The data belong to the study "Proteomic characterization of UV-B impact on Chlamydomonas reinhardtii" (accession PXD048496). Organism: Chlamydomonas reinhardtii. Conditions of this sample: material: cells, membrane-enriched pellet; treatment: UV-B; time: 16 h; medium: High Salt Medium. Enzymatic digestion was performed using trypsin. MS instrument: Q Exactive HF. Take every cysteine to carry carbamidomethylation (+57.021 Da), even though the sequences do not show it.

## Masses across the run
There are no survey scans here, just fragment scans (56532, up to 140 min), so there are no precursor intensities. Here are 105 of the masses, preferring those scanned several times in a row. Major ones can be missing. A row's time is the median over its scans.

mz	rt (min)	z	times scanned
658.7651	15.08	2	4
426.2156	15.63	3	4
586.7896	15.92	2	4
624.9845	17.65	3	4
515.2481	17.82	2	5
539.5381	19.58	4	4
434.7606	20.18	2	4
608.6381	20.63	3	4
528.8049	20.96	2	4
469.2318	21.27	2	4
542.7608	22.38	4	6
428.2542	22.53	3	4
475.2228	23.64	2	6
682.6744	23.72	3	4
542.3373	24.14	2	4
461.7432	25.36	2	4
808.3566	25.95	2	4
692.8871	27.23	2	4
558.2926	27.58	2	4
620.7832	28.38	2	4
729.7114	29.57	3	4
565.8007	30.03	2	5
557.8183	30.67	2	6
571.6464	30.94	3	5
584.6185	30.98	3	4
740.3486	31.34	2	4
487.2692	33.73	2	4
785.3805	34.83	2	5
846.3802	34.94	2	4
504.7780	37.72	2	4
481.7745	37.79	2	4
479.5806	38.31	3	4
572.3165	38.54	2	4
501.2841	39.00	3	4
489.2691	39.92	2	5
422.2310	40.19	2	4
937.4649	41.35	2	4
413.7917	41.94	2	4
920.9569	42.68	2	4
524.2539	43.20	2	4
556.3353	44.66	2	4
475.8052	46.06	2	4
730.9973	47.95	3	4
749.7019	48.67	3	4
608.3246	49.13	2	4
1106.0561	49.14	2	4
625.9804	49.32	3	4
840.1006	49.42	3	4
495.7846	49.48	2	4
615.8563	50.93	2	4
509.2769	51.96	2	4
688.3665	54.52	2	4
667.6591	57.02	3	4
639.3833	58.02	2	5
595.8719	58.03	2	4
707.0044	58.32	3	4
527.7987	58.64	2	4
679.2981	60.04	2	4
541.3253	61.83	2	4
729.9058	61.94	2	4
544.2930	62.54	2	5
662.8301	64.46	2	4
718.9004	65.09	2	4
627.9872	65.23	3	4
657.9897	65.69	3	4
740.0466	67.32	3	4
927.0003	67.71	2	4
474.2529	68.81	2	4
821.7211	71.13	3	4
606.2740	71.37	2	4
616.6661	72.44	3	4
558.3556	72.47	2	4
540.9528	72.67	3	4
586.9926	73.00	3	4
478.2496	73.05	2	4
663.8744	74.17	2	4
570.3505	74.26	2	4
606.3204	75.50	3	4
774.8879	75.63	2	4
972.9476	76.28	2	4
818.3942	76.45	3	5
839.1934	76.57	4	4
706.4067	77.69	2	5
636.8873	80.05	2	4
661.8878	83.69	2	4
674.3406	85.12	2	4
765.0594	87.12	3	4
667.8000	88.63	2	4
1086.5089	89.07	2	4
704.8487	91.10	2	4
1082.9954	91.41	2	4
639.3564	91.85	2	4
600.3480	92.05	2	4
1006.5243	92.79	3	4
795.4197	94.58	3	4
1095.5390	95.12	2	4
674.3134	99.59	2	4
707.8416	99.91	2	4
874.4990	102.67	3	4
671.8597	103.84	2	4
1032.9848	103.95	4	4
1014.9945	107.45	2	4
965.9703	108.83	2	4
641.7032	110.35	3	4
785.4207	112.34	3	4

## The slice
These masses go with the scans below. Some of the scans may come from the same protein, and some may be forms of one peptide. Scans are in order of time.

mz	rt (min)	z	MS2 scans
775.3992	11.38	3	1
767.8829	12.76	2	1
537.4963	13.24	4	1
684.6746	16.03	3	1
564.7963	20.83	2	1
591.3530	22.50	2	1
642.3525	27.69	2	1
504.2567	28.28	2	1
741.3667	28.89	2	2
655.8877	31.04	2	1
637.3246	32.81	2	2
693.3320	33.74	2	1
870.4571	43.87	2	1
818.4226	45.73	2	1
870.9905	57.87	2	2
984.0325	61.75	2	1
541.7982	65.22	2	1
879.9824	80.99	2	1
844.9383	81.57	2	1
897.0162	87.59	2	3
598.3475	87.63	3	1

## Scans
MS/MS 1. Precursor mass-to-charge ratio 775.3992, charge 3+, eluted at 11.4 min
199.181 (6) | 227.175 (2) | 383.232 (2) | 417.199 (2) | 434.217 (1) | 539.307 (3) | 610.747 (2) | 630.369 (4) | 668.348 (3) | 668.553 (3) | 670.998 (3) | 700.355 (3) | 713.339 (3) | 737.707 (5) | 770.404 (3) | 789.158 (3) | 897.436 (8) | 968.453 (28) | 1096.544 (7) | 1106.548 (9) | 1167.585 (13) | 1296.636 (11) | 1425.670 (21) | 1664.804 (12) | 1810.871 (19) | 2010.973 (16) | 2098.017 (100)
Fragment ions: 539.307: y4, 668.348: y5, 968.453: y8, 1096.544: y9, 1167.585: y10, 1296.636: y11, 1425.670: y12, 713.339: y12^2, 1810.871: y15, 2010.973: y17, 670.998: y17^3, 2098.017: y18, 737.707: y19^3, 227.175: b2, 1664.804: y14-NH3, 383.232: b4-H2O, 199.181: a2, 417.199: SSIE internal
Assignment: IISSIEQKEEAKGNEEHVQR 99%
From: 14-3-3-like protein (P52908)

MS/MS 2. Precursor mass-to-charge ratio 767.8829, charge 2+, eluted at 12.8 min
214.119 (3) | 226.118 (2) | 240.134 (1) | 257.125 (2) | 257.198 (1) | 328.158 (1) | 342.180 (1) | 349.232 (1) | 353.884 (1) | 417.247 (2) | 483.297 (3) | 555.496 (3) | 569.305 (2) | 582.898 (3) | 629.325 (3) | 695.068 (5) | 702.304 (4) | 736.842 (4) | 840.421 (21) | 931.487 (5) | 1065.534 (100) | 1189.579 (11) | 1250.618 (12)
Fragment ions: 417.247: y3, 629.325: y5, 840.421: y7, 1065.534: y9, 1250.618: y11, 214.119: b3, 342.180: b5, 226.118: QP internal, 257.125: AGQ internal
Assignment: AAAAGQPQPNPDLER 99%
From: Phospholipid-transporting ATPase (CHLRE_16g656500v5, A0A2K3CT80)

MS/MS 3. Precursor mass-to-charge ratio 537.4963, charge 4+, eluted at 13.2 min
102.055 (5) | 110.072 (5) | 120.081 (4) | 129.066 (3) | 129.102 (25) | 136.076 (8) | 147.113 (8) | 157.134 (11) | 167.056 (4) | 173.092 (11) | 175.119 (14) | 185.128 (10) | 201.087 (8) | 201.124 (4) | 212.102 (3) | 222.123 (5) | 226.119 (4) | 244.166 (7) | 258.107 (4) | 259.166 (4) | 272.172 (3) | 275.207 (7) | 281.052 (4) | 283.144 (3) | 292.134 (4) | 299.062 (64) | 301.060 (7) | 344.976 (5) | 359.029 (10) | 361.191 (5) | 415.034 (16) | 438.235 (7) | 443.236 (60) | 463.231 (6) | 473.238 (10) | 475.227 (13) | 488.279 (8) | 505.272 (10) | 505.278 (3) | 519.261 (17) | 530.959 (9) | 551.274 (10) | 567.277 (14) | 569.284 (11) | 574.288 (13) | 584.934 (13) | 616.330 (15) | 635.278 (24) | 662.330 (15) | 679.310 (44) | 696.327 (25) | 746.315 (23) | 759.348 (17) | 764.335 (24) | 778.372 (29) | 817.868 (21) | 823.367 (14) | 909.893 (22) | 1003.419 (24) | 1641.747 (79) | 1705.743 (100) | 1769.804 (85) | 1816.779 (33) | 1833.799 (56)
Fragment ions: 147.113: y1, 275.207: y2, 438.235: y3, 567.277: y4, 696.327: y5, 1705.743: y13, 1833.799: y14, 185.128: b2, 129.102: y1-H2O, 778.372: y6-NH3, 1641.747: y13-CH4SO, 1769.804: y14-CH4SO, 1816.779: y14-NH3, 157.134: a2, 102.055: imm E, 136.076: imm Y
Assignment: LAEQAERYDEM[Oxidation]VEEM[Dioxidation]KK 90%
From: 14-3-3-like protein (P52908)

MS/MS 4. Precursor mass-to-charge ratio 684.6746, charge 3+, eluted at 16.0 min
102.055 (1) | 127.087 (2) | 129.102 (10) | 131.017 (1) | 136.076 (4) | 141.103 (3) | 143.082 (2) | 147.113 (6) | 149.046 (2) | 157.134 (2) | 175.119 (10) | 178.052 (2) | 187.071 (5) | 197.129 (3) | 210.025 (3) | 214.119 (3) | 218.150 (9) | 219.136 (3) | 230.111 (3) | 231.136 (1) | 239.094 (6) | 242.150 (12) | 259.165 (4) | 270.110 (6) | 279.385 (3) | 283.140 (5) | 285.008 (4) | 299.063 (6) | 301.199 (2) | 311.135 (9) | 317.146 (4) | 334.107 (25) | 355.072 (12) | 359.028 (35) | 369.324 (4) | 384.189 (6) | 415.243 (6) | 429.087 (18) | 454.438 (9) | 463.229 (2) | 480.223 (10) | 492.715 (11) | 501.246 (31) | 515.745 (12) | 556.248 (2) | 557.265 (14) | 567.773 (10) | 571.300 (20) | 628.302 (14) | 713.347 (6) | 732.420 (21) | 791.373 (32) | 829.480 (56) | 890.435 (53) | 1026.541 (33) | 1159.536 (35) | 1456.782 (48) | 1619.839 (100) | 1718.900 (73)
Fragment ions: 147.113: y1, 218.150: y2, 732.420: y8, 829.480: y9, 415.243: y9^2, 1456.782: y15, 1619.839: y16, 1718.900: y17, 187.071: b2, 334.107: b3, 129.102: y1-H2O, 270.110: b3-CH4SO, 1159.536: b11-CH4SO, 143.082: AA internal, 136.076: imm Y
Assignment: DAM[Oxidation]VYARPTSDPAATSAIAK 90%
From: Uncharacterized protein (CHLRE_03g195200v5, A8IWN6)

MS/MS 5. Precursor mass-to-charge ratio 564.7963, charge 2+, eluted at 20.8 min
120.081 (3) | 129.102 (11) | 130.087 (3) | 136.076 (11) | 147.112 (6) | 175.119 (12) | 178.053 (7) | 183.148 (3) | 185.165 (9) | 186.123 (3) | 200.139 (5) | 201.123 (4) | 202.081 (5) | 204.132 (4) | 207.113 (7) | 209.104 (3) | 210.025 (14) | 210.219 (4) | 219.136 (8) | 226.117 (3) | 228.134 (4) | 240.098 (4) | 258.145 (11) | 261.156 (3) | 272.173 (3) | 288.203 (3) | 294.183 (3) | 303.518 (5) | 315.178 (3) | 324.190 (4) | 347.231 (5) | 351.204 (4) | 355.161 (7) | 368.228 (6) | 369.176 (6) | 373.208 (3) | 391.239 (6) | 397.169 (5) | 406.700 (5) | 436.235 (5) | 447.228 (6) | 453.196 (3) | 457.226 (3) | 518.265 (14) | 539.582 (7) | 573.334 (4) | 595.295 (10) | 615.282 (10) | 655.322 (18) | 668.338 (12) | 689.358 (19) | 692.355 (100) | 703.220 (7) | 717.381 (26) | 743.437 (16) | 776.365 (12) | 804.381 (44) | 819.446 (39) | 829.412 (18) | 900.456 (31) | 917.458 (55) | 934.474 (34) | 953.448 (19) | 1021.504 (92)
Fragment ions: 175.119: y1, 288.203: y2, 692.355: y5, 829.412: y6, 900.456: y7, 228.134: b2, 436.235: b4, 406.700: y6-NH3^2, 200.139: a2, 120.081: imm F
Assignment: NIAHPFCLR selected as M+1 99%
From: cGMP-dependent protein kinase (CHLRE_12g493250v5, A8JDQ7)

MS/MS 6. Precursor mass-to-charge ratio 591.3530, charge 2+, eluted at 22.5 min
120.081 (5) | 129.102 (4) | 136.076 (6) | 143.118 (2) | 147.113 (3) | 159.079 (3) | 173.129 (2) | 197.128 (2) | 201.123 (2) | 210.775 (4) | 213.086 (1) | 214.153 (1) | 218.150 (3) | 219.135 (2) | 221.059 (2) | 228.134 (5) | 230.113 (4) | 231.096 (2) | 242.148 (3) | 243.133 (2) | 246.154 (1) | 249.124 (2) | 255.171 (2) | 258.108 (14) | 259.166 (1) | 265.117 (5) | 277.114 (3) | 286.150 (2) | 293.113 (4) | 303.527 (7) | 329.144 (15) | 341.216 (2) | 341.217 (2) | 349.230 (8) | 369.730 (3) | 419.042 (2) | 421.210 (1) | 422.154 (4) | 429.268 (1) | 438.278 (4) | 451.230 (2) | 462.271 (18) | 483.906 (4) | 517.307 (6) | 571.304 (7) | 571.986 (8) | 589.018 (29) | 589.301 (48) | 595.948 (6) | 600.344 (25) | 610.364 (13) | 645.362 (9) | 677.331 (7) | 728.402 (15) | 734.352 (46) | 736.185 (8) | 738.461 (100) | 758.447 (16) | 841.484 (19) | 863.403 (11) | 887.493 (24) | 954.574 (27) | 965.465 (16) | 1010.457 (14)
Fragment ions: 246.154: y2, 600.344: y6, 728.402: y7, 841.484: y8, 954.574: y9, 228.134: b2, 341.217: b3
Assignment: VQLIQPTGVAR 98%
From: Phospholipid/glycerol acyltransferase domain-containing protein (CHLRE_01g017100v5, A0A2K3E5X6)

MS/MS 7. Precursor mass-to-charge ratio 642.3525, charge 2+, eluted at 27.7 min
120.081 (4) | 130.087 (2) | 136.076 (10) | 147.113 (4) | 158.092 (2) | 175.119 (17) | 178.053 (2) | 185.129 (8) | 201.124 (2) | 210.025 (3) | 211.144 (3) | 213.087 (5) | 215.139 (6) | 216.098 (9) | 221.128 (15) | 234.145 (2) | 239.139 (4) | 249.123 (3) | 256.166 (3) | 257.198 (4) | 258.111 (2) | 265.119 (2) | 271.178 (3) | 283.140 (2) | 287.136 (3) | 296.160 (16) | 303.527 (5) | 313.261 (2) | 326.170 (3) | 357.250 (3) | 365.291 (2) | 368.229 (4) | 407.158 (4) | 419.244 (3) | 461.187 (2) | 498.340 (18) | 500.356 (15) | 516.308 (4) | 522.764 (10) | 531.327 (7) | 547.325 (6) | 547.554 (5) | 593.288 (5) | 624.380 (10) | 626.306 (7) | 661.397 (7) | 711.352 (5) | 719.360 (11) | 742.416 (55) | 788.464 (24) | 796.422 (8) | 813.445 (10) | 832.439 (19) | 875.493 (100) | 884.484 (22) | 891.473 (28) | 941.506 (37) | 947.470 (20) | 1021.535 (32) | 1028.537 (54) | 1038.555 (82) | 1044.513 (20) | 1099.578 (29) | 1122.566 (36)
Fragment ions: 175.119: y1, 742.416: y6, 813.445: y7, 884.484: y8, 941.506: y9, 1028.537: y10, 1099.578: y11, 185.129: b2, 256.166: b3, 158.092: y1-NH3, 796.422: y7-NH3, 216.098: ASG internal, 287.136: AASG internal
Assignment: LAASGAAPELLDR 99%
From: Phospholipid/glycerol acyltransferase domain-containing protein (CHLRE_01g017100v5, A0A2K3E5X6)

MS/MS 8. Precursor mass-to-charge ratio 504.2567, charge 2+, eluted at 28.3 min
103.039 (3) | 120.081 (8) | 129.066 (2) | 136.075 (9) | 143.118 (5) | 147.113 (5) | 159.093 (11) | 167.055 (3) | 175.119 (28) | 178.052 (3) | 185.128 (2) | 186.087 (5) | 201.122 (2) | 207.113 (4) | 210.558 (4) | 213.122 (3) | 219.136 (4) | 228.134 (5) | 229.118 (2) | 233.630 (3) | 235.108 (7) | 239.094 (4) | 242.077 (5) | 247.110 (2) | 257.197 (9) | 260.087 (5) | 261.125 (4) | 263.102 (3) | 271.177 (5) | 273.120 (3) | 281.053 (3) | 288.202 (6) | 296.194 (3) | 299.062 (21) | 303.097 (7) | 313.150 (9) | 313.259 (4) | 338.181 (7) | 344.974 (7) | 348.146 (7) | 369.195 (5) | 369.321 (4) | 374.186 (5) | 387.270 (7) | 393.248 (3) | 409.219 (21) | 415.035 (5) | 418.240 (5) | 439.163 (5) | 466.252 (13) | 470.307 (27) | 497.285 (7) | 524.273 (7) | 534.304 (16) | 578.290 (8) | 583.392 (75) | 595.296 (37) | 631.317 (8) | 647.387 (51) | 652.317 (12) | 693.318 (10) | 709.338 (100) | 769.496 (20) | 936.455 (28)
Fragment ions: 175.119: y1, 338.181: y2, 409.219: y3, 595.296: y4, 709.338: y5, 129.066: b2, 186.087: b3, 652.317: b7-H2O, 228.134: GGL internal, 136.075: imm Y, 159.093: imm W
Assignment: AGGLNWAYR 99%
From: Uncharacterized protein (CHLRE_03g195200v5, A8IWN6)

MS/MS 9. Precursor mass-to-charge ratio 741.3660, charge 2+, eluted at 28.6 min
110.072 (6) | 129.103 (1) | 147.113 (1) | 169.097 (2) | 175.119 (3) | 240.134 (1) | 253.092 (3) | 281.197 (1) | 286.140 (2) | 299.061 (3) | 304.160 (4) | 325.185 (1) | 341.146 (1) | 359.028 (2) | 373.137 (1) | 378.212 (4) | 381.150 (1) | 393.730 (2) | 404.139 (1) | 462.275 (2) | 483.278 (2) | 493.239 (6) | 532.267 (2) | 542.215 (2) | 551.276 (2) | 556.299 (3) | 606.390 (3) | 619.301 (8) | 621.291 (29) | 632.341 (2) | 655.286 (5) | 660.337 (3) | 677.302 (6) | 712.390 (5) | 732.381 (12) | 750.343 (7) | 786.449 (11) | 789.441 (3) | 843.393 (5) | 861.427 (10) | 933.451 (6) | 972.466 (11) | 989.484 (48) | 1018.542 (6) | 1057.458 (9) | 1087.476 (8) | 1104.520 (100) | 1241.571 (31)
Fragment ions: 175.119: y1, 304.160: y2, 532.267: y4, 619.301: y5, 732.381: y6, 861.427: y7, 989.484: y8, 1104.520: y9, 1241.571: y10, 378.212: b3, 493.239: b4, 621.291: b5, 750.343: b6, 972.466: y8-NH3, 1087.476: y9-NH3, 253.092: HD internal, 381.150: HDQ internal, 110.072: imm H
Assignment: [Formyl]-LVHDQELSVEER 90%
From: 14-3-3-like protein (P52908)

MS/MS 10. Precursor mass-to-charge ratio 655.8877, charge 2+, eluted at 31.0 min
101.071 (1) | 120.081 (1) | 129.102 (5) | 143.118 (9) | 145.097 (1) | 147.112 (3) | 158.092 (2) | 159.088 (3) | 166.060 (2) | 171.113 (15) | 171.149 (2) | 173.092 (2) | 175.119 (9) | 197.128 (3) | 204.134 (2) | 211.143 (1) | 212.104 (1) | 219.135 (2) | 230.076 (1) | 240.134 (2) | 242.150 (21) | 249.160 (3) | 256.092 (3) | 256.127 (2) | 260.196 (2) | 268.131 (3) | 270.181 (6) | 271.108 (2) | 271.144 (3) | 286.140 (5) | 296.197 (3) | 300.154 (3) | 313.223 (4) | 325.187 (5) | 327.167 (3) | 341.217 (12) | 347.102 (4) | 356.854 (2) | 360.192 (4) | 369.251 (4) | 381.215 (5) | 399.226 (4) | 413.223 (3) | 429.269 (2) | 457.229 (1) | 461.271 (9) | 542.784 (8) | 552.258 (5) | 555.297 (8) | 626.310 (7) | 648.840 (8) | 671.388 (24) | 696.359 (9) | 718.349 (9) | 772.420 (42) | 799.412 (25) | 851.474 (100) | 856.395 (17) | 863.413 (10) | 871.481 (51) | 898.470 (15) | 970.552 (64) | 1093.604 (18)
Fragment ions: 147.112: y1, 461.271: y4, 772.420: y7, 871.481: y8, 970.552: y9, 171.113: b2, 242.150: b3, 341.217: b4, 129.102: y1-H2O, 143.118: a2, 313.223: a4, 270.181: VAV internal, 325.187: PVQ internal, 369.251: VAVV internal, 101.071: imm Q
Assignment: AVAVVVDPVQSVK 99%
From: MPN domain-containing protein (CHLRE_01g011500v5, A0A2K3E5K0)

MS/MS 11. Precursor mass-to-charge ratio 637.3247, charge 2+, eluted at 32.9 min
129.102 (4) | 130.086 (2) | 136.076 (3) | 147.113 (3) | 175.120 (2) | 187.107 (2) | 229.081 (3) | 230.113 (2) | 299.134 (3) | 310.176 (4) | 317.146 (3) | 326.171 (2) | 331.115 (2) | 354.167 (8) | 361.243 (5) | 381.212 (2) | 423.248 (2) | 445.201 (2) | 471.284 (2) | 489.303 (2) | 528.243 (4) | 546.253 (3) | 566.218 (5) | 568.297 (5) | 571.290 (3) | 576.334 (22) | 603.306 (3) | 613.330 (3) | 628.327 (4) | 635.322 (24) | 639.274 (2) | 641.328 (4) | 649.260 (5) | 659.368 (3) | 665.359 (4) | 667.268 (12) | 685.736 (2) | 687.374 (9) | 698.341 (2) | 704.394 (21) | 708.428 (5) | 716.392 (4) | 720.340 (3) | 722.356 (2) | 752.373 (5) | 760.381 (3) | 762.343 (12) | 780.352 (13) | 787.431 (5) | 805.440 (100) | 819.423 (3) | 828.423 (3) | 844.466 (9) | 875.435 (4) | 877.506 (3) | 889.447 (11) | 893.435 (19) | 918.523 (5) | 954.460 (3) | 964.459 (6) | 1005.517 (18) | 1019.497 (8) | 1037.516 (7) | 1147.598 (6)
Fragment ions: 147.113: y1, 310.176: y2, 381.212: y3, 708.428: y6, 423.248: y7^2, 229.081: b2, 566.218: b5, 667.268: b6, 780.352: b7, 893.435: b8, 964.459: b9, 129.102: y1-H2O, 130.086: y1-NH3, 649.260: b6-H2O, 762.343: b7-H2O, 875.435: b8-H2O, 639.274: a6, 628.327: precursor-H2O^2, 136.076: imm Y
Assignment: [Formyl]-EAAEHTLLAYK 90%
From: 14-3-3-like protein (P52908)

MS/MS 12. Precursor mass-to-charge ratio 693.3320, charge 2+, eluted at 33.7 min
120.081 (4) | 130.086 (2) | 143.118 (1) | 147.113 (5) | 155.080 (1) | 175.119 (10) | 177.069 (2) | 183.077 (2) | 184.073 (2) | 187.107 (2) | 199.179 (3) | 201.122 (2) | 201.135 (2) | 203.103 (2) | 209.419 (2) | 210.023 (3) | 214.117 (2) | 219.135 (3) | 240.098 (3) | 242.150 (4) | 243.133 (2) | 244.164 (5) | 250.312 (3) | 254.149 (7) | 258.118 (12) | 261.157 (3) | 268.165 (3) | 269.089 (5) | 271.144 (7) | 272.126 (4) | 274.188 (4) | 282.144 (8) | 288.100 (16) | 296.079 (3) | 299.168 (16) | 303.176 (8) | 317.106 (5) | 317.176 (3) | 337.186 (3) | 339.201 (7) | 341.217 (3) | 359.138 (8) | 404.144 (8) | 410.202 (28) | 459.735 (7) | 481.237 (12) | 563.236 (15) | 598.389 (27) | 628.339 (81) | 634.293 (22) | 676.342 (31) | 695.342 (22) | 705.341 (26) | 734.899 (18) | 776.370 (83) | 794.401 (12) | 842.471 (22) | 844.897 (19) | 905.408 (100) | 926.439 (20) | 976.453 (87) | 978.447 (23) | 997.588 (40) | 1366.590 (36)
Fragment ions: 175.119: y1, 303.176: y2, 634.293: y5, 705.341: y6, 776.370: y7, 905.408: y8, 976.453: y9, 282.144: b3, 410.202: b4, 481.237: b5, 254.149: a3, 214.117: AAA internal, 242.150: LQ internal, 299.168: GLQ internal
Assignment: [Gln->pyro-Glu]-QGLQAEAAAEMQR 90%
From: Uncharacterized protein (CHLRE_12g497350v5, A0A2K3D3G3)

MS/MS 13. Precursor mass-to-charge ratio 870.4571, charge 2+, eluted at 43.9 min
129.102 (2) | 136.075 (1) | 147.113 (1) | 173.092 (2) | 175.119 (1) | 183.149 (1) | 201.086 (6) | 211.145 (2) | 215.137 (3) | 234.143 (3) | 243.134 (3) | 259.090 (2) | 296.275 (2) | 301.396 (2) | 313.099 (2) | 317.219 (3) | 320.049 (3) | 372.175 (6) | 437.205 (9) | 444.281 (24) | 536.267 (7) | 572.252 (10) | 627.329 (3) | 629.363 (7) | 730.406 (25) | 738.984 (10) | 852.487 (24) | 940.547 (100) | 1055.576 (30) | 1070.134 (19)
Fragment ions: 147.113: y1, 234.143: y2, 444.281: y4, 629.363: y6, 730.406: y7, 940.547: y9, 1055.576: y10, 201.086: b2, 572.252: b5, 129.102: y1-H2O, 173.092: a2, 183.149: PI-CO internal, 211.145: PI internal, 215.137: IT internal, 243.134: EL internal, 259.090: EE internal, 372.175: ELE internal
Assignment: AELEEIDPITGQPISK 99%
From: Uncharacterized protein (CHLRE_03g195200v5, A8IWN6)

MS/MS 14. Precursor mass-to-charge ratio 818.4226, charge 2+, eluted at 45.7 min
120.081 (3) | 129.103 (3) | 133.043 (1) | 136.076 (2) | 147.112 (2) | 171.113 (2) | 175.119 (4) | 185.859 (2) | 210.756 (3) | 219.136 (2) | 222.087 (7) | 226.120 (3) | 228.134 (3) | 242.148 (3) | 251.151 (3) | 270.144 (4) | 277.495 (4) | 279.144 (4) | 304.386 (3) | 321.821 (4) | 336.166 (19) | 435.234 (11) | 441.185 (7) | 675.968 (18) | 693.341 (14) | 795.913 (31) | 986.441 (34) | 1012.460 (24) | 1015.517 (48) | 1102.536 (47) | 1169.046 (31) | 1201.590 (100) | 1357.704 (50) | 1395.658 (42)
Fragment ions: 175.119: y1, 1102.536: y10, 1357.704: y13, 279.144: b2, 336.166: b3, 435.234: b4, 251.151: a2, 171.113: VA internal
Assignment: [Formyl]-LHGVVSPETVDEVAR 40%
From: C2 domain-containing protein (CHLRE_12g498950v5, A8JGI8), if the peptide is right

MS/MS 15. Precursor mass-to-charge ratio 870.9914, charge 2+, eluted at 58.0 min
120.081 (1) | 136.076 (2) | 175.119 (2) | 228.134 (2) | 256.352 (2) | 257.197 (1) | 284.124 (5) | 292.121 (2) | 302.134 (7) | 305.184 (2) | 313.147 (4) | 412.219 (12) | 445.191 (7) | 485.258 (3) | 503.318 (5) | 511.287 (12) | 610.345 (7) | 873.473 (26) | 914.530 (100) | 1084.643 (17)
Fragment ions: 305.184: y3, 503.318: y5, 914.530: y9, 1084.643: y11, 302.134: b3, 284.124: b3-H2O, 228.134: QV internal, 313.147: PSQ internal, 412.219: PSQV internal, 445.191: SDIE internal, 511.287: PSQVV internal
Assignment: VSDIELGIPSQVVVASK 90%
From: Argonaute-like protein (CHLRE_16g689647v5, A0A2K3CW87)

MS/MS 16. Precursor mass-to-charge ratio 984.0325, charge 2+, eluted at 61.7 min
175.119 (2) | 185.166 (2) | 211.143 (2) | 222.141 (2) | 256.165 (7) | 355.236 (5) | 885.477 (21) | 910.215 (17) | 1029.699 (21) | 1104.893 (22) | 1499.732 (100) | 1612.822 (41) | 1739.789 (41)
Fragment ions: 175.119: y1, 885.477: y8, 1499.732: y14, 1612.822: y15, 256.165: b3, 355.236: b4
Assignment: AALVLGLEDAEAQQAALQR 90%
From: Uncharacterized protein (CHLRE_12g497350v5, A0A2K3D3G3)

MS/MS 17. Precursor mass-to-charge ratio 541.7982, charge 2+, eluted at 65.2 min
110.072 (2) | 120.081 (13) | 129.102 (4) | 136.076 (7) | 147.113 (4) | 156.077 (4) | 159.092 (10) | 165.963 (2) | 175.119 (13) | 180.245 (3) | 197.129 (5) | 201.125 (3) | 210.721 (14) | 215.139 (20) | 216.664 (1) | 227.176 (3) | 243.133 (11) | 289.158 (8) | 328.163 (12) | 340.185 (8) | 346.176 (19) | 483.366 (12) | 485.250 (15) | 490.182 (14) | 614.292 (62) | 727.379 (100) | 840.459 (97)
Fragment ions: 175.119: y1, 485.250: y3, 614.292: y4, 727.379: y5, 840.459: y6, 243.133: b2, 215.139: a2, 227.176: LL internal, 120.081: imm F, 136.076: imm Y
Assignment: ELLLEFYR 99%
From: Argonaute-like protein (CHLRE_16g689647v5, A0A2K3CW87)

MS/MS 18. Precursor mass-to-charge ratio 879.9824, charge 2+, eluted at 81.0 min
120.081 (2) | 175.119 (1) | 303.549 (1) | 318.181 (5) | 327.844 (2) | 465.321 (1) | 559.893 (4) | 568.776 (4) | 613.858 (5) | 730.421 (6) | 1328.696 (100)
Fragment ions: 175.119: y1, 730.421: y7, 1328.696: y12, 318.181: b3, 120.081: imm F
Assignment: AVFIPVELCTVVAGQR 90%
From: Argonaute-like protein (CHLRE_16g689647v5, A0A2K3CW87)

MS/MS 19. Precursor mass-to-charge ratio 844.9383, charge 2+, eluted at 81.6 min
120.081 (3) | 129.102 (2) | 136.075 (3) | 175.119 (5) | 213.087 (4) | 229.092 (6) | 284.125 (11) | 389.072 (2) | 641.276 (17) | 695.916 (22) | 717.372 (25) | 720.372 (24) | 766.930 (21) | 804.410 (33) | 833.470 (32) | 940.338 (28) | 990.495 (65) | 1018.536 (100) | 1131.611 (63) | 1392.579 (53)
Fragment ions: 175.119: y1, 720.372: y6, 833.470: y7, 1018.536: y9, 1131.611: y10, 229.092: b2, 120.081: imm F
Assignment: NNSELLANLGNFINR 90%
From: methionine--tRNA ligase (CHLRE_02g087950v5, A0A2K3E124)

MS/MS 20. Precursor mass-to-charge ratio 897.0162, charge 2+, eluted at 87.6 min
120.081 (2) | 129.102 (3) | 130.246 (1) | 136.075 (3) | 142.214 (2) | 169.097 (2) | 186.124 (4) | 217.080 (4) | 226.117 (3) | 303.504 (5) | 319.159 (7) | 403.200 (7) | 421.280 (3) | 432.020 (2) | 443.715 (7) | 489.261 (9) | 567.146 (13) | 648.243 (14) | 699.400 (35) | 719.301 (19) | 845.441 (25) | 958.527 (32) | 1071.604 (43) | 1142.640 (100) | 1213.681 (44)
Fragment ions: 845.441: y7, 958.527: y8, 1071.604: y9, 1142.640: y10, 1213.681: y11, 169.097: PA internal, 226.117: AGP internal
Assignment: LVAGPAAAALLAQTIEQR 90%
From: Uncharacterized protein (CHLRE_12g497350v5, A0A2K3D3G3)

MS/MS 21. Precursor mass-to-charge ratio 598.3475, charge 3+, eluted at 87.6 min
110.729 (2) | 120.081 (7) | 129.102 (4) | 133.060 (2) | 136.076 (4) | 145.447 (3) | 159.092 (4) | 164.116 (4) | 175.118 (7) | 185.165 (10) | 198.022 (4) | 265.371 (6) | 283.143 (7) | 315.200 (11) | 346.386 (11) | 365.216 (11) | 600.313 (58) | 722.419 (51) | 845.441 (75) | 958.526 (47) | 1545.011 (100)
Fragment ions: 175.118: y1, 845.441: y7, 958.526: y8, 722.419: b9, 185.165: a2
Assignment: LVAGPAAAALLAQTIEQR 60%
From: Uncharacterized protein (CHLRE_12g497350v5, A0A2K3D3G3), if the peptide is right

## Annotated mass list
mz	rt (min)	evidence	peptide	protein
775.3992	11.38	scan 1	IISSIEQKEEAKGNEEHVQR	14-3-3-like protein (P52908)
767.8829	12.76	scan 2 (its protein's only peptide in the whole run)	AAAAGQPQPNPDLER	Phospholipid-transporting ATPase (A0A2K3CT80) (rests on one peptide)
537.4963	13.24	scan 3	LAEQAERYDEM[Oxidation]VEEM[Dioxidation]KK	14-3-3-like protein (P52908)
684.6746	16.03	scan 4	DAM[Oxidation]VYARPTSDPAATSAIAK	Uncharacterized protein (A8IWN6)
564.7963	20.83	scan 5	NIAHPFCLR selected as M+1	cGMP-dependent protein kinase (A8JDQ7)
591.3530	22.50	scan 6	VQLIQPTGVAR	Phospholipid/glycerol acyltransferase domain-containing protein (A0A2K3E5X6)
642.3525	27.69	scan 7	LAASGAAPELLDR	Phospholipid/glycerol acyltransferase domain-containing protein (A0A2K3E5X6)
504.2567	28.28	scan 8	AGGLNWAYR	Uncharacterized protein (A8IWN6)
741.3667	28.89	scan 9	[Formyl]-LVHDQELSVEER	14-3-3-like protein (P52908)
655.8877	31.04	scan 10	AVAVVVDPVQSVK	MPN domain-containing protein (A0A2K3E5K0)
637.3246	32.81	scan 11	[Formyl]-EAAEHTLLAYK	14-3-3-like protein (P52908)
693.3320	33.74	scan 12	[Gln->pyro-Glu]-QGLQAEAAAEMQR	Uncharacterized protein (A0A2K3D3G3)
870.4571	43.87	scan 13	AELEEIDPITGQPISK	Uncharacterized protein (A8IWN6)
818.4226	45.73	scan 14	[Formyl]-LHGVVSPETVDEVAR (only a guess)	C2 domain-containing protein (A8JGI8), if the peptide is right
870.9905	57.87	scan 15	VSDIELGIPSQVVVASK	Argonaute-like protein (A0A2K3CW87)
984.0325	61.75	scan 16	AALVLGLEDAEAQQAALQR	Uncharacterized protein (A0A2K3D3G3)
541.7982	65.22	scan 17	ELLLEFYR	Argonaute-like protein (A0A2K3CW87)
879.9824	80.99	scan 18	AVFIPVELCTVVAGQR	Argonaute-like protein (A0A2K3CW87)
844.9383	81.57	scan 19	NNSELLANLGNFINR	methionine--tRNA ligase (A0A2K3E124)
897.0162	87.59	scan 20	LVAGPAAAALLAQTIEQR	Uncharacterized protein (A0A2K3D3G3)
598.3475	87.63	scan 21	LVAGPAAAALLAQTIEQR (uncertain)	Uncharacterized protein (A0A2K3D3G3), if the peptide is right

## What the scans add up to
- Scans 1, 3, 9 and 11: 4 peptides of 14-3-3-like protein (P52908). These scans cover residues 14-30, 34-45, 65-84 and 146-156 of its 259 residues.
- Scans 4, 8 and 13: 3 peptides of Uncharacterized protein (CHLRE_03g195200v5, A8IWN6). These scans cover residues 34-49, 63-71 and 234-253 of its 361 residues.
- Scans 6 and 7: 2 peptides of Phospholipid/glycerol acyltransferase domain-containing protein (CHLRE_01g017100v5, A0A2K3E5X6). These scans cover residues 84-94 and 212-224 of its 911 residues.
- Scans 12, 16 and 20: 3 peptides of Uncharacterized protein (CHLRE_12g497350v5, A0A2K3D3G3). These scans cover residues 289-301, 1169-1186 and 1481-1499 of its 1801 residues. Scan 21 may belong here too.
- Scans 15, 17 and 18: 3 peptides of Argonaute-like protein (CHLRE_16g689647v5, A0A2K3CW87). These scans cover residues 484-499, 707-723 and 836-843 of its 1053 residues.